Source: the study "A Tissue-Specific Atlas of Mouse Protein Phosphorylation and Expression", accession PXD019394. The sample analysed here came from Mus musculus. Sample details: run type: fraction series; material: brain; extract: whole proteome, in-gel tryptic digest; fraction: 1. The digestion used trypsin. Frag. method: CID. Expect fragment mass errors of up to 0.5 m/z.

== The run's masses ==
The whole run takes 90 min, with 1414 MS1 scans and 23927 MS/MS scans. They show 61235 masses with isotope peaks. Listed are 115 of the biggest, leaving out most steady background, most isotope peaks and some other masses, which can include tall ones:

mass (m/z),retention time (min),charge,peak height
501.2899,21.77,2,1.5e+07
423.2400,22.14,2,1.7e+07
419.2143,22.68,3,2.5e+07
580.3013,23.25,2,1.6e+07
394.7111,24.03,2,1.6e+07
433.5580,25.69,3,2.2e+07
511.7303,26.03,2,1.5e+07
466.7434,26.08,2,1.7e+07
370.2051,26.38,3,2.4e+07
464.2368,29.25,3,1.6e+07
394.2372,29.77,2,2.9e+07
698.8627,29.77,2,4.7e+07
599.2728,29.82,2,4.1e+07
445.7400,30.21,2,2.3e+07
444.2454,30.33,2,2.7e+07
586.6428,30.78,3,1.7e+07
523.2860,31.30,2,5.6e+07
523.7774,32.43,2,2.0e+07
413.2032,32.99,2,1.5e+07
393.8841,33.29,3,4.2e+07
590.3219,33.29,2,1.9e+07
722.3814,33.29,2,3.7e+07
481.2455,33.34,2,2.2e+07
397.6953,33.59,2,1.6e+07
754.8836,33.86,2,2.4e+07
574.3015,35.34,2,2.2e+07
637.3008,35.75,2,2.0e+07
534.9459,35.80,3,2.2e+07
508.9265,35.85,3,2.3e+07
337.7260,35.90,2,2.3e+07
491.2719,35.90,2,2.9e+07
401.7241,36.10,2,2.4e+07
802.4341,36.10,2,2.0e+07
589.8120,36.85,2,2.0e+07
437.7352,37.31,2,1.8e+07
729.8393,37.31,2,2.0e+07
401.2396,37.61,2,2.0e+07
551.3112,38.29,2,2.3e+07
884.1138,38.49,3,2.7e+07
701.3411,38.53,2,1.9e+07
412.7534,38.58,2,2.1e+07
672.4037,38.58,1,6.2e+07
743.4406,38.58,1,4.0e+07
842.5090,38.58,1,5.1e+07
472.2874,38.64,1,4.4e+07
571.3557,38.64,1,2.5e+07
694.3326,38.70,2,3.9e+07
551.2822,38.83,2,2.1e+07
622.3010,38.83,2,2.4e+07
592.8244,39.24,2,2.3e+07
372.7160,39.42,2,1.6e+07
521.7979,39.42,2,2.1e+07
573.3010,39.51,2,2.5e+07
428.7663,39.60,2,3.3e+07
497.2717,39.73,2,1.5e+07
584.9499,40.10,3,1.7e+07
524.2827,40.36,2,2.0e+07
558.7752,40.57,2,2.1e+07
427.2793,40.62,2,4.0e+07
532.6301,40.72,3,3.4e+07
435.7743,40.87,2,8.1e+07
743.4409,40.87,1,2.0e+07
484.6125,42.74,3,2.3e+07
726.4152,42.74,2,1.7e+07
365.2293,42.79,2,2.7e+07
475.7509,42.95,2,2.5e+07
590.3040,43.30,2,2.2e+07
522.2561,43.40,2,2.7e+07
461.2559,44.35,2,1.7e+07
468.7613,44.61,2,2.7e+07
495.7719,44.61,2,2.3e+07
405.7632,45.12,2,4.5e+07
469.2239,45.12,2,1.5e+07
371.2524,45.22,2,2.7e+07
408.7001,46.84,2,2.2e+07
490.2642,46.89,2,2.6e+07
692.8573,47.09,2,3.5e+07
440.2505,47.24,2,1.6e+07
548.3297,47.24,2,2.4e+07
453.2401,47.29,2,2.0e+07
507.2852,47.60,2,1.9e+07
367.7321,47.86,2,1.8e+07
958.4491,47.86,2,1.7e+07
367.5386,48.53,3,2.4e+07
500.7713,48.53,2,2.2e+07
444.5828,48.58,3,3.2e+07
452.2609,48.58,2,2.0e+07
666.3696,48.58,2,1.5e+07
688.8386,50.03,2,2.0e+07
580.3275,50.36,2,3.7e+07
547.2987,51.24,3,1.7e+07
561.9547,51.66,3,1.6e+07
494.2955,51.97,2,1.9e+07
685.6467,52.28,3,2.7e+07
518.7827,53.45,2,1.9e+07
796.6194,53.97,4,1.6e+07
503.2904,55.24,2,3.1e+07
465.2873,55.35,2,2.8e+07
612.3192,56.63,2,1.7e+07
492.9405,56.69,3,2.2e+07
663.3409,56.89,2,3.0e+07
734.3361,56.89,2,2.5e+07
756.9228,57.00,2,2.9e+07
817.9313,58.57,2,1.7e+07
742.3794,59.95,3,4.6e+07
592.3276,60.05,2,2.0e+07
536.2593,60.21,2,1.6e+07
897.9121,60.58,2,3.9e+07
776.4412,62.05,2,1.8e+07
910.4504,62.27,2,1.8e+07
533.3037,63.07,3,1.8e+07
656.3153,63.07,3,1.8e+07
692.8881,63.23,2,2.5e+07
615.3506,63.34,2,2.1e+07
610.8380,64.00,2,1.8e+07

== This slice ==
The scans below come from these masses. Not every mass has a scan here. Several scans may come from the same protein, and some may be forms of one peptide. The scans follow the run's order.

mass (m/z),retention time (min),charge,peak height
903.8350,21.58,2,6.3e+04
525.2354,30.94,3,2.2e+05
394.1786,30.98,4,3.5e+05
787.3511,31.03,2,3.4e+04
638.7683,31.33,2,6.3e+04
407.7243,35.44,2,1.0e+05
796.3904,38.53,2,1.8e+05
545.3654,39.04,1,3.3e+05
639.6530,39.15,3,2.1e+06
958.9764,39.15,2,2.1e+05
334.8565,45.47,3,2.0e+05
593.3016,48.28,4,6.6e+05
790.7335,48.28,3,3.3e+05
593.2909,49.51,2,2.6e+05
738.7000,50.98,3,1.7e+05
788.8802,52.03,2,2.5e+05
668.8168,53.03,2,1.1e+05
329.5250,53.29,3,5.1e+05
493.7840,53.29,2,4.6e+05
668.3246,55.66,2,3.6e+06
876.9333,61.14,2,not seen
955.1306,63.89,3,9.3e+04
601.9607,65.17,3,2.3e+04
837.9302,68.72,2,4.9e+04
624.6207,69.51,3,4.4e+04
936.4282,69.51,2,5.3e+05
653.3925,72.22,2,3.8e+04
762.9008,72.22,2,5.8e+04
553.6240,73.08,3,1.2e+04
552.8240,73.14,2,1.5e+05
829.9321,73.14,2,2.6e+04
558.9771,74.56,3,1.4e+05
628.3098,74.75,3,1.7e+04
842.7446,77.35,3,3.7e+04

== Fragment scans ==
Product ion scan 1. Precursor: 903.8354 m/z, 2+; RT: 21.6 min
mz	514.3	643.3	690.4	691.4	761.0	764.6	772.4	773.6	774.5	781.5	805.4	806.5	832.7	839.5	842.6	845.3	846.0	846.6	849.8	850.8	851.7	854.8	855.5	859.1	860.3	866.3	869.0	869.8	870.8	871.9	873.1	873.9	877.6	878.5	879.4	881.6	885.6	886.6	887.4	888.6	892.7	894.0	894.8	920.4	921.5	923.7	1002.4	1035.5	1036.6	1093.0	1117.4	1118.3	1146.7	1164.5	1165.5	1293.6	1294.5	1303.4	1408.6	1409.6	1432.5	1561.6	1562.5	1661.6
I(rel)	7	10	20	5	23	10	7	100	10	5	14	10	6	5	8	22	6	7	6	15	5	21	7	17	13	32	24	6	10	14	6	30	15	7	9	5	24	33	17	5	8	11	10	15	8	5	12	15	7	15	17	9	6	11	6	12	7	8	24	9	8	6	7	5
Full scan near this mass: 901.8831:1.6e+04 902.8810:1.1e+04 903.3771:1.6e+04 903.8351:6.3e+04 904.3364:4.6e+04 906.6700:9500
Call: SC(+71.04)HDEEDDDGEEEVK (0.90)
From: Ryanodine receptor 2 (Ryr2, E9Q401)
Interpreted peaks: 514.3: b4 | 643.3: b5 | 690.4: y6 | 691.4: y6 iso1 | 772.4: b6 | 773.6: y13 2+ | 805.4: y7 | 920.4: y8 | 921.5: y8 iso1 | 1002.4: b8 | 1035.5: y9 | 1036.6: y9 iso1 | 1117.4: b9 | 1118.3: b9 iso1 | 1164.5: y10 | 1165.5: y10 iso1 | 1293.6: y11 | 1294.5: y11 iso1 | 1303.4: b11 | 1408.6: y12 | 1409.6: y12 iso1 | 1432.5: b12 | 1561.6: b13 | 1562.5: b13 iso1

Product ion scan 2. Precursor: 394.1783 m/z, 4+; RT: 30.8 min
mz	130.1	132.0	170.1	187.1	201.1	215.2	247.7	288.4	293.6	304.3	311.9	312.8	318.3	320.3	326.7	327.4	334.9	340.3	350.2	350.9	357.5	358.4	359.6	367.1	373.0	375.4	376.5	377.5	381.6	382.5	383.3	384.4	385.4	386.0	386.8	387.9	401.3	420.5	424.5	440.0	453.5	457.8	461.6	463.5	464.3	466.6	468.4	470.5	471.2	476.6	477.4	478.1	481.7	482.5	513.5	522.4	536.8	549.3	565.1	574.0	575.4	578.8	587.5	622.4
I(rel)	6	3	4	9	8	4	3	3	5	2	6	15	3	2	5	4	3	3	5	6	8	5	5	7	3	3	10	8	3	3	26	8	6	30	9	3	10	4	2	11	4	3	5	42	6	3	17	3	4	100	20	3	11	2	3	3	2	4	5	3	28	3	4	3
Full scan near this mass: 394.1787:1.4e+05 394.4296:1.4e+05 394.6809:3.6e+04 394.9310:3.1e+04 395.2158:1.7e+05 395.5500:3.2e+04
Call: WWEHGPENHPER (0.98)
From: Ryanodine receptor 2 (Ryr2, E9Q401)
Interpreted peaks: 187.1: b2 2+ | 201.1: y3 2+ | 312.8: y8 3+ | 383.3: y3-H2O | 384.4: y3-H2O iso1 | 401.3: y3 | 440.0: y7 2+ | 463.5: y11 3+ | 468.4: y8 2+

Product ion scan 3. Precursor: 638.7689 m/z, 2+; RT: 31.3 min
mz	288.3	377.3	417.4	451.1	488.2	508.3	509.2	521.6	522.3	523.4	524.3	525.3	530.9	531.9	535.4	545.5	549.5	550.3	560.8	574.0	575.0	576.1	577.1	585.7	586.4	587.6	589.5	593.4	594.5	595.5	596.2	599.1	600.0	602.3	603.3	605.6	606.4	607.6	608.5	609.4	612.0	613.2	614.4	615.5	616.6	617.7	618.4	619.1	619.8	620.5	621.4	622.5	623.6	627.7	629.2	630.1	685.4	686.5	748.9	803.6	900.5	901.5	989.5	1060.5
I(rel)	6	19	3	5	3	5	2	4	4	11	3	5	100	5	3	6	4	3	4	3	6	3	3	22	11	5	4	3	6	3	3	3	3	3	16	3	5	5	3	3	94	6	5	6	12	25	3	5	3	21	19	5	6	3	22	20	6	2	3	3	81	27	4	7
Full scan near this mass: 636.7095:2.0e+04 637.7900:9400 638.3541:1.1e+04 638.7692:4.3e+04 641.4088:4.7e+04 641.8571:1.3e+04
Call: SEC(+57.02)PC(+57.02)PEEIR (0.95)
From: Ryanodine receptor 2 (Ryr2, E9Q401)
Interpreted peaks: 288.3: y2 | 377.3: b3 | 417.4: y3 | 530.9: y8 2+ | 803.6: y6 | 900.5: y7 | 901.5: y7 iso1 | 989.5: b8 | 1060.5: y8

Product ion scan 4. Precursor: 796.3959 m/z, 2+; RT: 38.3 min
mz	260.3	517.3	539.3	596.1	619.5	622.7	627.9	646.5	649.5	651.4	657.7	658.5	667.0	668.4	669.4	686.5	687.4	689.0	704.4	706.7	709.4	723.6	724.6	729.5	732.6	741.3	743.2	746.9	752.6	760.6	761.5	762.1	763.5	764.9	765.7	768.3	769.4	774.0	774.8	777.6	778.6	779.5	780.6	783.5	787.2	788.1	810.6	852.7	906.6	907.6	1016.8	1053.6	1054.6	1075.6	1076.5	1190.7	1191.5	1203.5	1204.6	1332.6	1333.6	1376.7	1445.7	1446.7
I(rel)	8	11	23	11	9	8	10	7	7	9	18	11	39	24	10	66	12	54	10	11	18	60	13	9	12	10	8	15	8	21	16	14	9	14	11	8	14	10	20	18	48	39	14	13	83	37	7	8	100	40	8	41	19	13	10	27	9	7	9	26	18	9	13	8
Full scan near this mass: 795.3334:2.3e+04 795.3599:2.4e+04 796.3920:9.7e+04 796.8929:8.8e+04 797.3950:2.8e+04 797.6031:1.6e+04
Call: SKGEHFPYEQEIK (0.90)
From: Ryanodine receptor 2 (Ryr2, E9Q401)
Interpreted peaks: 260.3: y2 | 517.3: y4 | 539.3: b5 | 596.1: y9 2+ | 646.5: y5 | 667.0: b11 2+ | 668.4: b6-H2O | 669.4: b6-H2O iso1 | 686.5: b6 | 687.4: b6 iso1 | 689.0: y11 2+ | 723.6: b12 2+ | 783.5: b7 | 787.2: parent-H2O 2+ | 906.6: y7 | 907.6: y7 iso1 | 1053.6: y8 | 1054.6: y8 iso1 | 1075.6: b9 | 1076.5: b9 iso1 | 1190.7: y9 | 1191.5: y9 iso1 | 1203.5: b10 | 1332.6: b11 | 1333.6: b11 iso1 | 1376.7: y11 | 1445.7: b12 | 1446.7: b12 iso1

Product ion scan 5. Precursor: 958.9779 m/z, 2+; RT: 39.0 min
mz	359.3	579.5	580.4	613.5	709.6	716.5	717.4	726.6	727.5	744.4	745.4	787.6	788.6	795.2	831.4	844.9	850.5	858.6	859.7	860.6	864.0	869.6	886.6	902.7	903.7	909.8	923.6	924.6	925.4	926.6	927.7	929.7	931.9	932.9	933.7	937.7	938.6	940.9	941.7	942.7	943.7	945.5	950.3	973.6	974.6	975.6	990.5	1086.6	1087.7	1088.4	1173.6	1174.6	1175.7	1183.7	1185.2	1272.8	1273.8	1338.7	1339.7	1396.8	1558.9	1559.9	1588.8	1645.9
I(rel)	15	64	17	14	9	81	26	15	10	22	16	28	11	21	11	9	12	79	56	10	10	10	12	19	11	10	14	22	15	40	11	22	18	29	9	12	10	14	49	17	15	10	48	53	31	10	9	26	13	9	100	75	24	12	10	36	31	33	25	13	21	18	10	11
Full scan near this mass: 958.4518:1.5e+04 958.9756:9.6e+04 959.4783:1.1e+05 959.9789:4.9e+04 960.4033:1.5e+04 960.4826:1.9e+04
Call: ISQTSQVSIDAAHGYSPR (0.99)
From: Ryanodine receptor 2 (Ryr2, E9Q401)
Interpreted peaks: 359.3: y3 | 579.5: y5 | 580.4: y5 iso1 | 716.5: y6 | 717.4: y6 iso1 | 726.6: b7-H2O | 744.4: b7 | 787.6: y7 | 788.6: y7 iso1 | 795.2: y15 2+ | 831.4: b8 | 858.6: y8 | 859.7: y8 iso1 | 902.7: y17 2+ | 926.6: b9-H2O | 927.7: b9-H2O iso1 | 950.3: parent-H2O 2+ | 973.6: y9 | 974.6: y9 iso1 | 1086.6: y10 | 1087.7: y10 iso1 | 1173.6: y11 | 1174.6: y11 iso1 | 1183.7: b12-H2O | 1272.8: y12 | 1273.8: y12 iso1 | 1338.7: b13 | 1339.7: b13 iso1 | 1558.9: b15 | 1559.9: b15 iso1 | 1588.8: y15 | 1645.9: b16

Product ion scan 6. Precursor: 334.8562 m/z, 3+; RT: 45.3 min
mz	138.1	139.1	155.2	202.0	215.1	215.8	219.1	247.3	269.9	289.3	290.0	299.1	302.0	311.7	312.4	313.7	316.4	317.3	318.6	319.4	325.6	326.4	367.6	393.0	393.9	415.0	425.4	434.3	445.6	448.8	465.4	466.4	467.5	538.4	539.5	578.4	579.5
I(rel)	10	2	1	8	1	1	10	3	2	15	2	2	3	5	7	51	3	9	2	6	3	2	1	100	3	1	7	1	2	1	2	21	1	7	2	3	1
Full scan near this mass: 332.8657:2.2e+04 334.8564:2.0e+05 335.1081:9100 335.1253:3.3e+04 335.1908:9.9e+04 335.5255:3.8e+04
Call: AM(+15.99)FVLLHR (0.99)
From: Ryanodine receptor 2 (Ryr2, E9Q401)
Interpreted peaks: 219.1: b2 | 269.9: y4 2+ | 312.4: y2 | 319.4: y5 2+ | 393.0: y6 2+ | 425.4: y3 | 465.4: b4 | 466.4: y7 2+ | 538.4: y4 | 539.5: y4 iso1 | 578.4: b5 | 579.5: b5 iso1

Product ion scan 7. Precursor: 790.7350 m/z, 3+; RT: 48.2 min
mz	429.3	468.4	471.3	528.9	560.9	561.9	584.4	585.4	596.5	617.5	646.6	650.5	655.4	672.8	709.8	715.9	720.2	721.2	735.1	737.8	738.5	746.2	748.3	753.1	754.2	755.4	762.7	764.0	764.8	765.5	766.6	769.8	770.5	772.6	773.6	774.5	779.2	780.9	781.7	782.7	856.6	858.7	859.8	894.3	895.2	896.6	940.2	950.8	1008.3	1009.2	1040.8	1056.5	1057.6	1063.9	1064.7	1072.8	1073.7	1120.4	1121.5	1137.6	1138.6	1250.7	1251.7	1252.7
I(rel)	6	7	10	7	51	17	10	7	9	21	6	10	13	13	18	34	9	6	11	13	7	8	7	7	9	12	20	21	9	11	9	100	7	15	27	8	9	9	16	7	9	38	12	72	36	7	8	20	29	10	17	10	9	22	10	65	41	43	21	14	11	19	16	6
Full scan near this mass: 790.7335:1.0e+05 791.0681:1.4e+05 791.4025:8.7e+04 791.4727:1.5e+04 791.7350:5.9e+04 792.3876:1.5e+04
Call: LIEDLAKPGAELPEEDEAM(+15.99)KR (0.99)
From: Ryanodine receptor 2 (Ryr2, E9Q401)
Interpreted peaks: 471.3: b4 | 560.9: y9 2+ or b11-NH3 2+ | 584.4: b5 | 596.5: y16 3+ | 650.5: y5 | 655.4: b6 | 746.2: y13 2+ | 748.3: y6-NH3 | 753.1: y20 3+ | 755.4: a7 | 765.5: y6 or b7-H2O | 858.7: y15 2+ | 894.3: y7 | 895.2: y7 iso1 | 950.8: y17 2+ | 1008.3: y18 2+ or b10 | 1072.8: y19 2+ | 1120.4: y9 | 1121.5: y9 iso1 | 1137.6: b11 | 1138.6: b11 iso1 | 1250.7: b12 | 1251.7: b12 iso1

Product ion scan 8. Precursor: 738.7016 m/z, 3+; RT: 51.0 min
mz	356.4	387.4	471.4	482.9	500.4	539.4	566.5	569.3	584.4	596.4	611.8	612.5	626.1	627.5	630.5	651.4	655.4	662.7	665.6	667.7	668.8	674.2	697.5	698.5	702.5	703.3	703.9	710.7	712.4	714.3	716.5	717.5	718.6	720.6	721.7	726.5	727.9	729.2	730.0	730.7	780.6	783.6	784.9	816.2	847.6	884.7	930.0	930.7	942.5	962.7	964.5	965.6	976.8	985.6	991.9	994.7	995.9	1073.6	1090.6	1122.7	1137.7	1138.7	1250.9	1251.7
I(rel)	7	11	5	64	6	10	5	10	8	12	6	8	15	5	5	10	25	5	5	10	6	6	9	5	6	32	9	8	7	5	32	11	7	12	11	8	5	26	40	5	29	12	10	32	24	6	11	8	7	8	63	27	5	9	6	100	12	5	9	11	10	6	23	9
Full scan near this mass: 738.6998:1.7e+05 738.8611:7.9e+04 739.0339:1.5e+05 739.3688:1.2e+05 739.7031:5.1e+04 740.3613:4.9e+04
Against scan 7, the neutral mass is about 156.10 Da lighter. Recurring here: scan 7's b4, b5, b6, b11 and b12. Moved by the same mass, divided by the ion's charge: scan 7's y9 to 964.5 (y8 here), y15 2+ to 780.6 (y14 2+ here), y19 2+ to 994.7 (y18 2+ here).
Call: LIEDLAKPGAELPEEDEAM(+15.99)K (0.99)
From: Ryanodine receptor 2 (Ryr2, E9Q401)
Interpreted peaks: 356.4: b3 | 471.4: b4 | 482.9: y8 2+ | 539.4: y9 2+ | 566.5: b5-H2O | 569.3: b11 2+ | 584.4: b5 | 626.1: b12 2+ | 630.5: y11-H2O 2+ | 655.4: b6 | 665.6: b13-H2O 2+ | 716.5: y13 2+ | 730.0: b14-H2O 2+ | 780.6: y14 2+ | 783.6: b7 | 816.2: y15 2+ | 930.0: y17 2+ | 964.5: y8 | 965.6: y8 iso1 | 985.6: y18-H2O 2+ | 994.7: y18 2+ | 1137.7: b11 | 1138.7: b11 iso1 | 1250.9: b12 | 1251.7: b12 iso1

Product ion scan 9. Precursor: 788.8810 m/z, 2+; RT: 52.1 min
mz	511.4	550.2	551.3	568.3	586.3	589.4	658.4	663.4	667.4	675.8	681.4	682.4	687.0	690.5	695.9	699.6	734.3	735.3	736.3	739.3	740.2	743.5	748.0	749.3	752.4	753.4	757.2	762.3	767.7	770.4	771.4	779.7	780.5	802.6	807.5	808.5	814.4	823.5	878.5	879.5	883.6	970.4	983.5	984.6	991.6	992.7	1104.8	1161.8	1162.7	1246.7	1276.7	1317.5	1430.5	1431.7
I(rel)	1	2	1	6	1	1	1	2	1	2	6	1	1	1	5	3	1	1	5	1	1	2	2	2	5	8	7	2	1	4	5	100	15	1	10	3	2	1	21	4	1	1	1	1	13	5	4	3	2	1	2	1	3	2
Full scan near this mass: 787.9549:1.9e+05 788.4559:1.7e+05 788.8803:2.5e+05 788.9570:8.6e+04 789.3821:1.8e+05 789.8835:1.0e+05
Call: GEGGN(+0.98)GLLAAM(+15.99)EEAIK (0.95)
From: Ryanodine receptor 2 (Ryr2, E9Q401)
Interpreted peaks: 568.3: b7-H2O | 681.4: b8-H2O | 695.9: y14 2+ | 699.6: b8 | 736.3: y6 | 752.4: b9-H2O | 753.4: b9-NH3 | 770.4: b9 | 779.7: parent-H2O 2+ | 807.5: y7 | 808.5: y7 iso1 | 878.5: y8 | 879.5: y8 iso1 | 991.6: y9 | 992.7: y9 iso1 | 1104.8: y10 | 1161.8: y11 | 1162.7: y11 iso1 | 1430.5: b15 | 1431.7: b15 iso1

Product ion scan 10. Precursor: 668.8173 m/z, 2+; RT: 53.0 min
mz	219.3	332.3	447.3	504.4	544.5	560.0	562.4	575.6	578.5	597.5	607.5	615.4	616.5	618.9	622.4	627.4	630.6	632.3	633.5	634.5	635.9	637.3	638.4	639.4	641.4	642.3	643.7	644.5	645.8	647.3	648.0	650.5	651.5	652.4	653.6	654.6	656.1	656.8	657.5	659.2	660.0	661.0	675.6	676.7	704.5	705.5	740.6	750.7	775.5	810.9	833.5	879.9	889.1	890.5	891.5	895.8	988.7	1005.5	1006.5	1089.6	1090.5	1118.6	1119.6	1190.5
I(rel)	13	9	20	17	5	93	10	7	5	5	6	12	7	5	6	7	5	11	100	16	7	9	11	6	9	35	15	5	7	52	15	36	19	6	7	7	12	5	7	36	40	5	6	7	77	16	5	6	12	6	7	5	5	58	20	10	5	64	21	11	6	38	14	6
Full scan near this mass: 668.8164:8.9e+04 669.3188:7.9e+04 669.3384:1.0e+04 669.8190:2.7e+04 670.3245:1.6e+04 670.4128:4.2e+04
Call: AFLDN(+0.98)AAEDLEK (0.95)
From: Ryanodine receptor 2 (Ryr2, E9Q401)
Interpreted peaks: 219.3: b2 | 332.3: b3 | 447.3: b4 | 504.4: y4 | 544.5: b5-H2O | 560.0: y10 2+ | 562.4: b5 | 615.4: b6-H2O or y5-H2O | 633.5: y5 or b6 | 660.0: parent-H2O 2+ | 704.5: y6 | 705.5: y6 iso1 | 775.5: y7 | 833.5: b8 | 890.5: y8 | 891.5: y8 iso1 | 1005.5: y9 | 1006.5: y9 iso1 | 1118.6: y10 | 1119.6: y10 iso1 | 1190.5: b11

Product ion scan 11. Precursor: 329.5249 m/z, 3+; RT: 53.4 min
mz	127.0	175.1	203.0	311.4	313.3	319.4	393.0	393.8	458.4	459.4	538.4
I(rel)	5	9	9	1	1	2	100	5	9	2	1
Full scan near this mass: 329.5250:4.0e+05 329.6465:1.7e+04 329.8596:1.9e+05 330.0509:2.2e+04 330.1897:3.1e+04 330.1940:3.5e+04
Relative to scan 6, this peptide measures about 15.99 Da lighter. Shared peaks include scan 6's y4, y5 2+ and y6 2+. Moved by the same mass, divided by the ion's charge: scan 6's b2 to 203.0, y7 2+ to 458.4.
Call: AMFVLLHR (0.99)
From: Ryanodine receptor 2 (Ryr2, E9Q401)
Interpreted peaks: 175.1: y1 | 203.0: b2 | 319.4: y5 2+ | 393.0: y6 2+ | 458.4: y7 2+ | 538.4: y4

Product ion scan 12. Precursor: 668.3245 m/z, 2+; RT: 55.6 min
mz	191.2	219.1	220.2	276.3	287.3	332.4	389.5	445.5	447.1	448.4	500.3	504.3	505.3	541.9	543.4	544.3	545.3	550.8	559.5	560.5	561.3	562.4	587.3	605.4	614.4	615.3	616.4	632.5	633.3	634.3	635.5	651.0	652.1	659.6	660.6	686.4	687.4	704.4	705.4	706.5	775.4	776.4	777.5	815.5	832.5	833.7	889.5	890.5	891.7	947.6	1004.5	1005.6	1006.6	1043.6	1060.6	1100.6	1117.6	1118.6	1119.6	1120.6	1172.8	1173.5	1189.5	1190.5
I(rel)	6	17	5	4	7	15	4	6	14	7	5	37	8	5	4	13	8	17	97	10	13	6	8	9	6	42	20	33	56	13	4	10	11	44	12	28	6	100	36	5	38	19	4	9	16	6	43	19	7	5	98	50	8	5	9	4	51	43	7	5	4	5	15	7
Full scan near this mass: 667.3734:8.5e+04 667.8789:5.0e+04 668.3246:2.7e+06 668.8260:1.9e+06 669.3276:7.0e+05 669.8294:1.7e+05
Against scan 10, this peptide measures about 0.99 Da lighter. Recurring here: scan 10's b2, b3, b4, y4, y6 and y7.
Call: AFLDNAAEDLEK (0.99)
From: Ryanodine receptor 2 (Ryr2, E9Q401)
Interpreted peaks: 191.2: a2 | 219.1: b2 | 276.3: y2 | 332.4: b3 | 389.5: y3 | 447.1: b4 | 504.3: y4 | 505.3: y4 iso1 | 543.4: b5-H2O | 544.3: b5-NH3 | 559.5: y10 2+ | 561.3: b5 | 562.4: b5 iso1 | 614.4: b6-H2O | 615.3: b6-NH3 or y5-H2O | 632.5: b6 | 633.3: y5 | 634.3: y5 iso1 | 659.6: parent-H2O 2+ | 686.4: b7-NH3 or y6-H2O | 704.4: y6 | 705.4: y6 iso1 | 775.4: y7 | 776.4: y7 iso1 | 815.5: b8-NH3 | 832.5: b8 | 833.7: b8 iso1 | 889.5: y8 | 890.5: y8 iso1 | 1004.5: y9 | 1005.6: y9 iso1 | 1043.6: b10-NH3 | 1060.6: b10 | 1100.6: y10-NH3 | 1117.6: y10 | 1118.6: y10 iso1 | 1189.5: b11 | 1190.5: b11 iso1

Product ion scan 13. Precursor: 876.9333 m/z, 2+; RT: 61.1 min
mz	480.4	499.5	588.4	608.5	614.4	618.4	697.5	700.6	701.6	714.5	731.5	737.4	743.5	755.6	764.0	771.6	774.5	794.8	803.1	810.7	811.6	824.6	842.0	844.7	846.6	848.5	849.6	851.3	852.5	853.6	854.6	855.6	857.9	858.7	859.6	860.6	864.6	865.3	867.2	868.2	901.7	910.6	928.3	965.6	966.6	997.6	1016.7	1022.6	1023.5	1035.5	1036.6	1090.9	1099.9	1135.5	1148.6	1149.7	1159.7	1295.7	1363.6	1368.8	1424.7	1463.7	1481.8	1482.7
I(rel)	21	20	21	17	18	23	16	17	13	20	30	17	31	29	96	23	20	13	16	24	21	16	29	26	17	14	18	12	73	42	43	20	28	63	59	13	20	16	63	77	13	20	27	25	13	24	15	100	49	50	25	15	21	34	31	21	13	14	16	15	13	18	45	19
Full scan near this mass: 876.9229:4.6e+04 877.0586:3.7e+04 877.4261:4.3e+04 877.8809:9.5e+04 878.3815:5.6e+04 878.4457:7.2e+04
Call: IIYNNLGIDEGAWM(+15.99)K (0.99)
From: Ryanodine receptor 2 (Ryr2, E9Q401)
Interpreted peaks: 480.4: y3 | 608.5: y5 | 618.4: b5 | 714.5: b6-NH3 | 731.5: b6 | 737.4: y6 | 764.0: y13 2+ | 771.6: b7-NH3 | 852.5: y7 | 853.6: y7 iso1 | 868.2: parent-H2O 2+ | 901.7: b8 | 965.6: y8 | 966.6: y8 iso1 | 1016.7: b9 | 1022.6: y9 | 1023.5: y9 iso1 | 1135.5: y10 | 1363.6: y12

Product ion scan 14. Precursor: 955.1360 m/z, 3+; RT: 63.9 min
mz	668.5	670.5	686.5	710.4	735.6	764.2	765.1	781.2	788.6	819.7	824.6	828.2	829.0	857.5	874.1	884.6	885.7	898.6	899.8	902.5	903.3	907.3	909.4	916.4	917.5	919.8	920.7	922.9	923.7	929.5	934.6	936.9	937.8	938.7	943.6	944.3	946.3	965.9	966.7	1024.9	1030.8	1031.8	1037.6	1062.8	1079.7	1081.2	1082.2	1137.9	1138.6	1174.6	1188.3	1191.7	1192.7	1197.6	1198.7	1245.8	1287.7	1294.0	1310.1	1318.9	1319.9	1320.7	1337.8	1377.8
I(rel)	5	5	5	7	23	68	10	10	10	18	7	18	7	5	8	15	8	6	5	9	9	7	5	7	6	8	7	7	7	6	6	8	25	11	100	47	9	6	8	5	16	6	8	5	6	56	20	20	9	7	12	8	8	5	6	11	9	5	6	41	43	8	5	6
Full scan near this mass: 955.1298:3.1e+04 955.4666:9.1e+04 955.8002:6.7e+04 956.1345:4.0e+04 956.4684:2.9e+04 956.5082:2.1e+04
Call: QVFNTLTEYIQGPC(+71.04)TGNQQSLAHSR (0.65); else something else (0.35)
From: Ryanodine receptor 2 (Ryr2, E9Q401), if the peptide is right
Interpreted peaks: 670.5: y6 | 735.6: y13 2+ | 764.2: y14 2+ | 828.2: y15 2+ | 884.6: y16 2+ | 916.4: b8-NH3 | 1030.8: y18 2+ | 1081.2: y19 2+ | 1137.9: y20 2+ | 1188.3: y21 2+ | 1191.7: b10-H2O | 1192.7: b10-H2O iso1 | 1197.6: b21 2+ | 1198.7: y11 | 1318.9: y23 2+ | 1337.8: b11

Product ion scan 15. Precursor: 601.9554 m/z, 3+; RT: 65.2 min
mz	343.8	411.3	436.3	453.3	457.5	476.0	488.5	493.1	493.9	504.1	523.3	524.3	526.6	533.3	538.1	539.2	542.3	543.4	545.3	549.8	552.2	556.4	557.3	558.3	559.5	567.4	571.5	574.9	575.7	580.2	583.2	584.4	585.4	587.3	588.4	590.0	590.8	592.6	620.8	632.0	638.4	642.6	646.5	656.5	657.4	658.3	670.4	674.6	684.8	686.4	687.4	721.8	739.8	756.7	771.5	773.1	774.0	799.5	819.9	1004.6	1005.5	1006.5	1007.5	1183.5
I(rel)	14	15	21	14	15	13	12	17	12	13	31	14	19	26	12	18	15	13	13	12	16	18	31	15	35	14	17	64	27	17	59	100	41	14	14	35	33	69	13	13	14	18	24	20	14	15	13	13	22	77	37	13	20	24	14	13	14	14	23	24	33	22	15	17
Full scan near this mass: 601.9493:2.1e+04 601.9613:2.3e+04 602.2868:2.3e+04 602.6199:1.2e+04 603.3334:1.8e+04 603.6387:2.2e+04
Call: LAN(+0.98)GWIYGEIYSDSSK (0.65); else something else (0.35)
From: Ryanodine receptor 2 (Ryr2, E9Q401), if the peptide is right
Interpreted peaks: 343.8: y6 2+ | 436.3: y4 | 523.3: y5 | 524.3: y5 iso1 | 574.9: y10 2+ | 638.4: b6-H2O | 656.5: b6 | 684.8: b12 2+ | 686.4: y6 | 687.4: y6 iso1 | 799.5: y7 | 1005.5: b9 | 1006.5: b9 iso1

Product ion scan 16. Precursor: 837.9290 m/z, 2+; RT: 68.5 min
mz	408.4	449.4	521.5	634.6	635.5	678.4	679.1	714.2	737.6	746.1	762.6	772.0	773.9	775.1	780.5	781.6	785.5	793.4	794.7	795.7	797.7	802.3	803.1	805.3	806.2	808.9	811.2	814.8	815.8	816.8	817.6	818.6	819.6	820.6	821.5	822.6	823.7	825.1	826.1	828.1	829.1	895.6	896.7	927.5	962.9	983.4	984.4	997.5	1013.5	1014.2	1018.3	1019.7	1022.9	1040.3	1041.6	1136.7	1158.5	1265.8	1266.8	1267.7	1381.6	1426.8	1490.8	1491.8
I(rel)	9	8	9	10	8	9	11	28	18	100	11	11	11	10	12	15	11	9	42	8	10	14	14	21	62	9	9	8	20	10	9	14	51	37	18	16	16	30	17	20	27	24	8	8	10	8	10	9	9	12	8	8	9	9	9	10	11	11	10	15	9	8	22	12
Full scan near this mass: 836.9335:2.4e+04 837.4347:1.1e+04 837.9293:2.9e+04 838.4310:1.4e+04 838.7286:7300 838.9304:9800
Call: SPPQEQINM(+15.99)LLNFK (0.99)
From: Ryanodine receptor 2 (Ryr2, E9Q401)
Interpreted peaks: 408.4: y3 | 521.5: y4 | 634.6: y5 | 746.1: y12 2+ | 780.5: b7 | 781.6: y6 | 794.7: y13 2+ | 829.1: parent-H2O 2+ | 895.6: y7 | 896.7: y7 iso1 | 1041.6: b9 | 1136.7: y9 | 1265.8: y10 | 1266.8: y10 iso1 | 1267.7: b11 | 1381.6: b12 | 1490.8: y12 | 1491.8: y12 iso1

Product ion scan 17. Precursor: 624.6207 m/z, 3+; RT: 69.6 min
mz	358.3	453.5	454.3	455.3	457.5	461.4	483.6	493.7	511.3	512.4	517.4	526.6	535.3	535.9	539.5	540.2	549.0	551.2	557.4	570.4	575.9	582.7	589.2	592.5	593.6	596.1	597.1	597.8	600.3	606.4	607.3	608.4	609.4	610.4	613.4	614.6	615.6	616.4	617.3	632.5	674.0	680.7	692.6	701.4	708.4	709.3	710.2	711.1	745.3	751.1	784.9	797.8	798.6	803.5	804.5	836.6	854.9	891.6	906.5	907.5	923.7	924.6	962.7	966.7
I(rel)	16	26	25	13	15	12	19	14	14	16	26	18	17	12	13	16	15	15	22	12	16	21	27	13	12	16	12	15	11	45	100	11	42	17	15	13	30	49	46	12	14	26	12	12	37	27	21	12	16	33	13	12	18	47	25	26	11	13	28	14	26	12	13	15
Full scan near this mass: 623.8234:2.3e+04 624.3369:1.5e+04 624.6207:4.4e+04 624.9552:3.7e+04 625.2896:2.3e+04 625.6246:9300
Call: VQESISDFYWYYSGK (0.90)
From: Ryanodine receptor 2 (Ryr2, E9Q401)
Interpreted peaks: 454.3: y4 | 535.3: b9 2+ | 557.4: y8 2+ or b5 | 600.3: y5-NH3 | 616.4: a6 | 617.3: y5 | 803.5: y6 | 804.5: y6 iso1 | 906.5: b8 | 907.5: b8 iso1

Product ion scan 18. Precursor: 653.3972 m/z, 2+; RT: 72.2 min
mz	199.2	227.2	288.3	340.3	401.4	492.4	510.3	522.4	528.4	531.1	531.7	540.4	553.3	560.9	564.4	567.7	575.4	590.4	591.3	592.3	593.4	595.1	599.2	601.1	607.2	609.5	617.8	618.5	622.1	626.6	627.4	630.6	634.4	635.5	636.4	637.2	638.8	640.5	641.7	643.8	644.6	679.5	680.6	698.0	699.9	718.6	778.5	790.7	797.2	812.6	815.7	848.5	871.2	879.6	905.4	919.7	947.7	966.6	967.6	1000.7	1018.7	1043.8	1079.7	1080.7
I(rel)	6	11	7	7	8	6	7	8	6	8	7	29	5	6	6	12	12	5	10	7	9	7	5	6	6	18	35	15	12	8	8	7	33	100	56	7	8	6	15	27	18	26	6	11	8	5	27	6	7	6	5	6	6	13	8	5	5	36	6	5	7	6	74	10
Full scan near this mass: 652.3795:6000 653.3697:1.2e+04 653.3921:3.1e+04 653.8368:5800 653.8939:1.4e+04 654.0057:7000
Call: IIISTVDYLLR (0.90)
From: Ryanodine receptor 2 (Ryr2, E9Q401) (or a close relative)
Interpreted peaks: 199.2: a2 | 227.2: b2 | 288.3: y2 | 340.3: b3 | 401.4: y3 | 528.4: b5 | 540.4: y9 2+ | 564.4: y4 | 609.5: b6-H2O | 627.4: b6 | 679.5: y5 | 680.6: y5 iso1 | 778.5: y6 | 879.6: y7 | 905.4: b8 | 966.6: y8 | 967.6: y8 iso1 | 1000.7: b9-H2O | 1018.7: b9 | 1079.7: y9 | 1080.7: y9 iso1

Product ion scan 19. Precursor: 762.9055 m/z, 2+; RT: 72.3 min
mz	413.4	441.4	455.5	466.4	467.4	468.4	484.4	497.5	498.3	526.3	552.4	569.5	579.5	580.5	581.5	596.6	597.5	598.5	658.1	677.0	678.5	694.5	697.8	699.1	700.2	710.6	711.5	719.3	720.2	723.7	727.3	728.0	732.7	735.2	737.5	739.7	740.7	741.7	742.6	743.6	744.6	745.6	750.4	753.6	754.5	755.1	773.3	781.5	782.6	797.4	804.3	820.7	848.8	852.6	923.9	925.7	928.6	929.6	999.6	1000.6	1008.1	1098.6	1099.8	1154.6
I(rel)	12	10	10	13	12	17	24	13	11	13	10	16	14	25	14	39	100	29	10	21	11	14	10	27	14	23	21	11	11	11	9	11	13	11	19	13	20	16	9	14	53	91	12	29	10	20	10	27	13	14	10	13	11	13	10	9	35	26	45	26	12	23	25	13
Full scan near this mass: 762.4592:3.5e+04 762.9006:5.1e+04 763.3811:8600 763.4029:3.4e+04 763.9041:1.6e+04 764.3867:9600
Call: IEAIVAFSDDFVAK (0.90)
From: Ryanodine receptor 2 (Ryr2, E9Q401)
Interpreted peaks: 526.3: b5 | 569.5: a6 | 579.5: b6-H2O or y5 | 597.5: b6 | 598.5: b6 iso1 | 694.5: y6 | 744.6: b7 | 781.5: y7 | 782.6: y7 iso1 | 928.6: y8 | 929.6: y8 iso1 | 999.6: y9 | 1000.6: y9 iso1 | 1098.6: y10

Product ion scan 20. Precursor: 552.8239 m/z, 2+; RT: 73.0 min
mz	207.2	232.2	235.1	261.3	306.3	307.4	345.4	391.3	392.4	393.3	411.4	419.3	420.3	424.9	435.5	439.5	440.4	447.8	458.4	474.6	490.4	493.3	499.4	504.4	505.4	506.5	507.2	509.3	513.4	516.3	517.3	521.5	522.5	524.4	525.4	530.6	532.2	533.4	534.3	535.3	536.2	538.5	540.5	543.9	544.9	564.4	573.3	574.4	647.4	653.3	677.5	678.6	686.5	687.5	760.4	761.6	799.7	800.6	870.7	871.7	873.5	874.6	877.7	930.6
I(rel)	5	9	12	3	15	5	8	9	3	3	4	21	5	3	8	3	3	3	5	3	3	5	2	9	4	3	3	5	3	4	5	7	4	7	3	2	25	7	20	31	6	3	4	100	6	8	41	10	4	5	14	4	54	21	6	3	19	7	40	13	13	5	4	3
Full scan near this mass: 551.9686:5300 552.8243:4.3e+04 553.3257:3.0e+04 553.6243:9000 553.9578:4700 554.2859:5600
Call: YAALIDLLGR (0.99)
From: Ryanodine receptor 2 (Ryr2, E9Q401) (or a close relative)
Interpreted peaks: 207.2: a2 | 232.2: y2 | 235.1: b2 | 306.3: b3 | 345.4: y3 | 391.3: a4 | 419.3: b4 | 420.3: b4 iso1 | 458.4: y4 | 504.4: a5 | 532.2: b5 | 533.4: b5 iso1 | 543.9: parent-H2O 2+ | 573.3: y5 | 574.4: y5 iso1 | 647.4: b6 | 686.5: y6 | 687.5: y6 iso1 | 760.4: b7 | 761.6: b7 iso1 | 799.7: y7 | 800.6: y7 iso1 | 870.7: y8 | 871.7: y8 iso1 | 873.5: b8 | 874.6: b8 iso1 | 930.6: b9

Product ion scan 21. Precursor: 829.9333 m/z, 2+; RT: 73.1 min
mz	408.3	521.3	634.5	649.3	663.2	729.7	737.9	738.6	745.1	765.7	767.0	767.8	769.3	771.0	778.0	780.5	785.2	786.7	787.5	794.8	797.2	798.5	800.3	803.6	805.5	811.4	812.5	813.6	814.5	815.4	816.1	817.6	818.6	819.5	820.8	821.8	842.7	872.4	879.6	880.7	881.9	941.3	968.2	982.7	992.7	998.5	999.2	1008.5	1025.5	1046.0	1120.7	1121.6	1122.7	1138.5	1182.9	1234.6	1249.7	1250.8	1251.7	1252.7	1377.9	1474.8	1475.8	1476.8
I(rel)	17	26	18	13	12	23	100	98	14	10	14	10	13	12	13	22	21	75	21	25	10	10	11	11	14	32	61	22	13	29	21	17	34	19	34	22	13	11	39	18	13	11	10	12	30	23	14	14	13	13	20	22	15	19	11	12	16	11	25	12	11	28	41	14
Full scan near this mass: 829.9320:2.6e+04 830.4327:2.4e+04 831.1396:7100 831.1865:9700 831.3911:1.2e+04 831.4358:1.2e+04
Relative to scan 16, this peptide measures about 15.99 Da lighter. The peaks in common include that scan's b7, y3 and y5. Moved by the same mass: that scan's b9 to 1025.5, b11 to 1251.7, y7 to 879.6, y10 to 1249.7, y12 to 1474.8.
Call: SPPQEQINMLLNFK (0.99)
From: Ryanodine receptor 2 (Ryr2, E9Q401)
Interpreted peaks: 408.3: y3 | 521.3: b5-H2O or y4 | 634.5: y5 | 649.3: b6-H2O | 737.9: y12 2+ | 780.5: b7 | 786.7: y13 2+ | 820.8: parent-H2O 2+ | 879.6: y7 | 880.7: y7 iso1 | 992.7: y8 | 1008.5: b9-NH3 | 1025.5: b9 | 1120.7: y9 or b10-H2O | 1121.6: b10-NH3 | 1122.7: b10-NH3 iso1 | 1138.5: b10 | 1234.6: b11-NH3 | 1249.7: y10 | 1250.8: y10 iso1 | 1251.7: b11 | 1252.7: b11 iso1 | 1474.8: y12

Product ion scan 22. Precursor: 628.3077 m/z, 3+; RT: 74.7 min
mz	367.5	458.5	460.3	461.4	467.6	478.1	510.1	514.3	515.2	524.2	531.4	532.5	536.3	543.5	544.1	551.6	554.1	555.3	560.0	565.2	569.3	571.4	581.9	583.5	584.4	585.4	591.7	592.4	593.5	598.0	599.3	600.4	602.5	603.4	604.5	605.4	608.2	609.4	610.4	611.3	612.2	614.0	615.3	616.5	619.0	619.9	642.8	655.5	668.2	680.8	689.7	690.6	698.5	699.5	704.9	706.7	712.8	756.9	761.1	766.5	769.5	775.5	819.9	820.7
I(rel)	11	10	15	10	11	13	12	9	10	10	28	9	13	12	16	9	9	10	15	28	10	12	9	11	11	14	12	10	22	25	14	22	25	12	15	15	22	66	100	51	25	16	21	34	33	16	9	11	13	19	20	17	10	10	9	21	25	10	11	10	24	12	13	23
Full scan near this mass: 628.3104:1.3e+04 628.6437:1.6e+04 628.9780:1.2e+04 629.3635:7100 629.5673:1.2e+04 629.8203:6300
Call: YNEVMQALNMSAALTAR (0.99)
From: Ryanodine receptor 2 (Ryr2, E9Q401)
Interpreted peaks: 531.4: y5 | 560.0: y11 2+ | 598.0: b10 2+ | 602.5: y6 | 603.4: y6 iso1 | 609.4: a5 | 689.7: y7 or y13 2+ | 820.7: y8

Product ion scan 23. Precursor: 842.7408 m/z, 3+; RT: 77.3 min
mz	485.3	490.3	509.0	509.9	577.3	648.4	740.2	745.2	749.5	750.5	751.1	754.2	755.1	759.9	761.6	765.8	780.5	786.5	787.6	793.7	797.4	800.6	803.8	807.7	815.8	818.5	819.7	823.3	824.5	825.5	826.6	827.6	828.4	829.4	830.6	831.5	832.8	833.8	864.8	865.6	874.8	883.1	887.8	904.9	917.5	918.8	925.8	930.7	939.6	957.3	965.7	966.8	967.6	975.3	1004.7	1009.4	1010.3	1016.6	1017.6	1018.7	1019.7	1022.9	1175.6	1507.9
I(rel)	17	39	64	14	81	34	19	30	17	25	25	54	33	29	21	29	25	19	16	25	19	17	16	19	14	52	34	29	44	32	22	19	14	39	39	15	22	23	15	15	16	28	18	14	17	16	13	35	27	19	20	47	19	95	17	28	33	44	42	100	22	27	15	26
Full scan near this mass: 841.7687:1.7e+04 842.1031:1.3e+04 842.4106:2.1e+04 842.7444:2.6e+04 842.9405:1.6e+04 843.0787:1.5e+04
Call: AMFDHLSYLLENSSVGLASPAM(+15.99)R via the M+1 peak (0.50); else AMFDHLSYLLEN(+0.98)SSVGLASPAM(+15.99)R (0.35)
From: Ryanodine receptor 2 (Ryr2, E9Q401)
Interpreted peaks, assuming the first: 490.3: y4 | 577.3: y5 | 648.4: y6 | 761.6: b13 2+ or y7 | 818.5: y8 | 819.7: y8 iso1 | 883.1: b16 2+ | 917.5: y9 | 930.7: b17-H2O 2+ | 939.6: b17 2+ | 975.3: b18 2+ | 1004.7: y10 | 1018.7: b19 2+

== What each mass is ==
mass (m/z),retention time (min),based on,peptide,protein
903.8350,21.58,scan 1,SC(+71.04)HDEEDDDGEEEVK,Ryr2
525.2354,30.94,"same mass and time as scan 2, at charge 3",WWEHGPENHPER,Ryr2
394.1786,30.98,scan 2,WWEHGPENHPER,Ryr2
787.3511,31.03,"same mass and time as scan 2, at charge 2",WWEHGPENHPER,Ryr2
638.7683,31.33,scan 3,SEC(+57.02)PC(+57.02)PEEIR,Ryr2
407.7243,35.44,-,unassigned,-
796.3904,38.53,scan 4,SKGEHFPYEQEIK,Ryr2
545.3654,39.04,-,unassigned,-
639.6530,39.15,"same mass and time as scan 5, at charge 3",ISQTSQVSIDAAHGYSPR,Ryr2
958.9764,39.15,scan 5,ISQTSQVSIDAAHGYSPR,Ryr2
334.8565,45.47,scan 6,AM(+15.99)FVLLHR,Ryr2
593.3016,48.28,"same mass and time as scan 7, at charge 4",LIEDLAKPGAELPEEDEAM(+15.99)KR,Ryr2
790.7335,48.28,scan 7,LIEDLAKPGAELPEEDEAM(+15.99)KR,Ryr2
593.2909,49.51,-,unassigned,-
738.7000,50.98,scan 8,LIEDLAKPGAELPEEDEAM(+15.99)K,Ryr2
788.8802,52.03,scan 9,GEGGN(+0.98)GLLAAM(+15.99)EEAIK,Ryr2
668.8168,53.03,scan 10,AFLDN(+0.98)AAEDLEK,Ryr2
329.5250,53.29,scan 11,AMFVLLHR,Ryr2
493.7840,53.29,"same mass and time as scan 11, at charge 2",AMFVLLHR,Ryr2
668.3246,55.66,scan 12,AFLDNAAEDLEK,Ryr2
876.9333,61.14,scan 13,IIYNNLGIDEGAWM(+15.99)K,Ryr2
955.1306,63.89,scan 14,QVFNTLTEYIQGPC(+71.04)TGNQQSLAHSR (uncertain),"Ryr2, if the peptide is right"
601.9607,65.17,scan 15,LAN(+0.98)GWIYGEIYSDSSK (uncertain),"Ryr2, if the peptide is right"
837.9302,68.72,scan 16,SPPQEQINM(+15.99)LLNFK,Ryr2
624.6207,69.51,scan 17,VQESISDFYWYYSGK,Ryr2
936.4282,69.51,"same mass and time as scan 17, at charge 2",VQESISDFYWYYSGK,Ryr2
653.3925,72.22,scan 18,IIISTVDYLLR,Ryr2 (or a close relative)
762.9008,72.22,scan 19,IEAIVAFSDDFVAK,Ryr2
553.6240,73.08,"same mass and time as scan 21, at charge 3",SPPQEQINMLLNFK,Ryr2
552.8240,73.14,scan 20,YAALIDLLGR,Ryr2 (or a close relative)
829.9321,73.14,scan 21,SPPQEQINMLLNFK,Ryr2
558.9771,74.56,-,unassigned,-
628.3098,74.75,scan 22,YNEVMQALNMSAALTAR,Ryr2
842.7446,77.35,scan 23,AMFDHLSYLLENSSVGLASPAM(+15.99)R via the M+1 peak (uncertain),Ryr2

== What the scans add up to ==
- Scans 1, 2, 3, 4, 5, 6, 7, 8, 9, 10, 11, 12, 13, 16, 17, 18, 19, 20, 21, 22 and 23: 18 peptides of Ryanodine receptor 2 (Ryr2, E9Q401). These scans cover residues 1921-1934, 1943-1959, 1966-1979, 1983-1992, 2082-2089, 2212-2234, 2336-2351, 2391-2400, 2806-2823, 2948-2960, 3058-3069, 3248-3259, 3282-3296, 3639-3659, 3697-3711 and 3869-3894 of its 4966 residues. 2 of the peptides could also come from a close relative. Scans 14 and 15 may belong here too.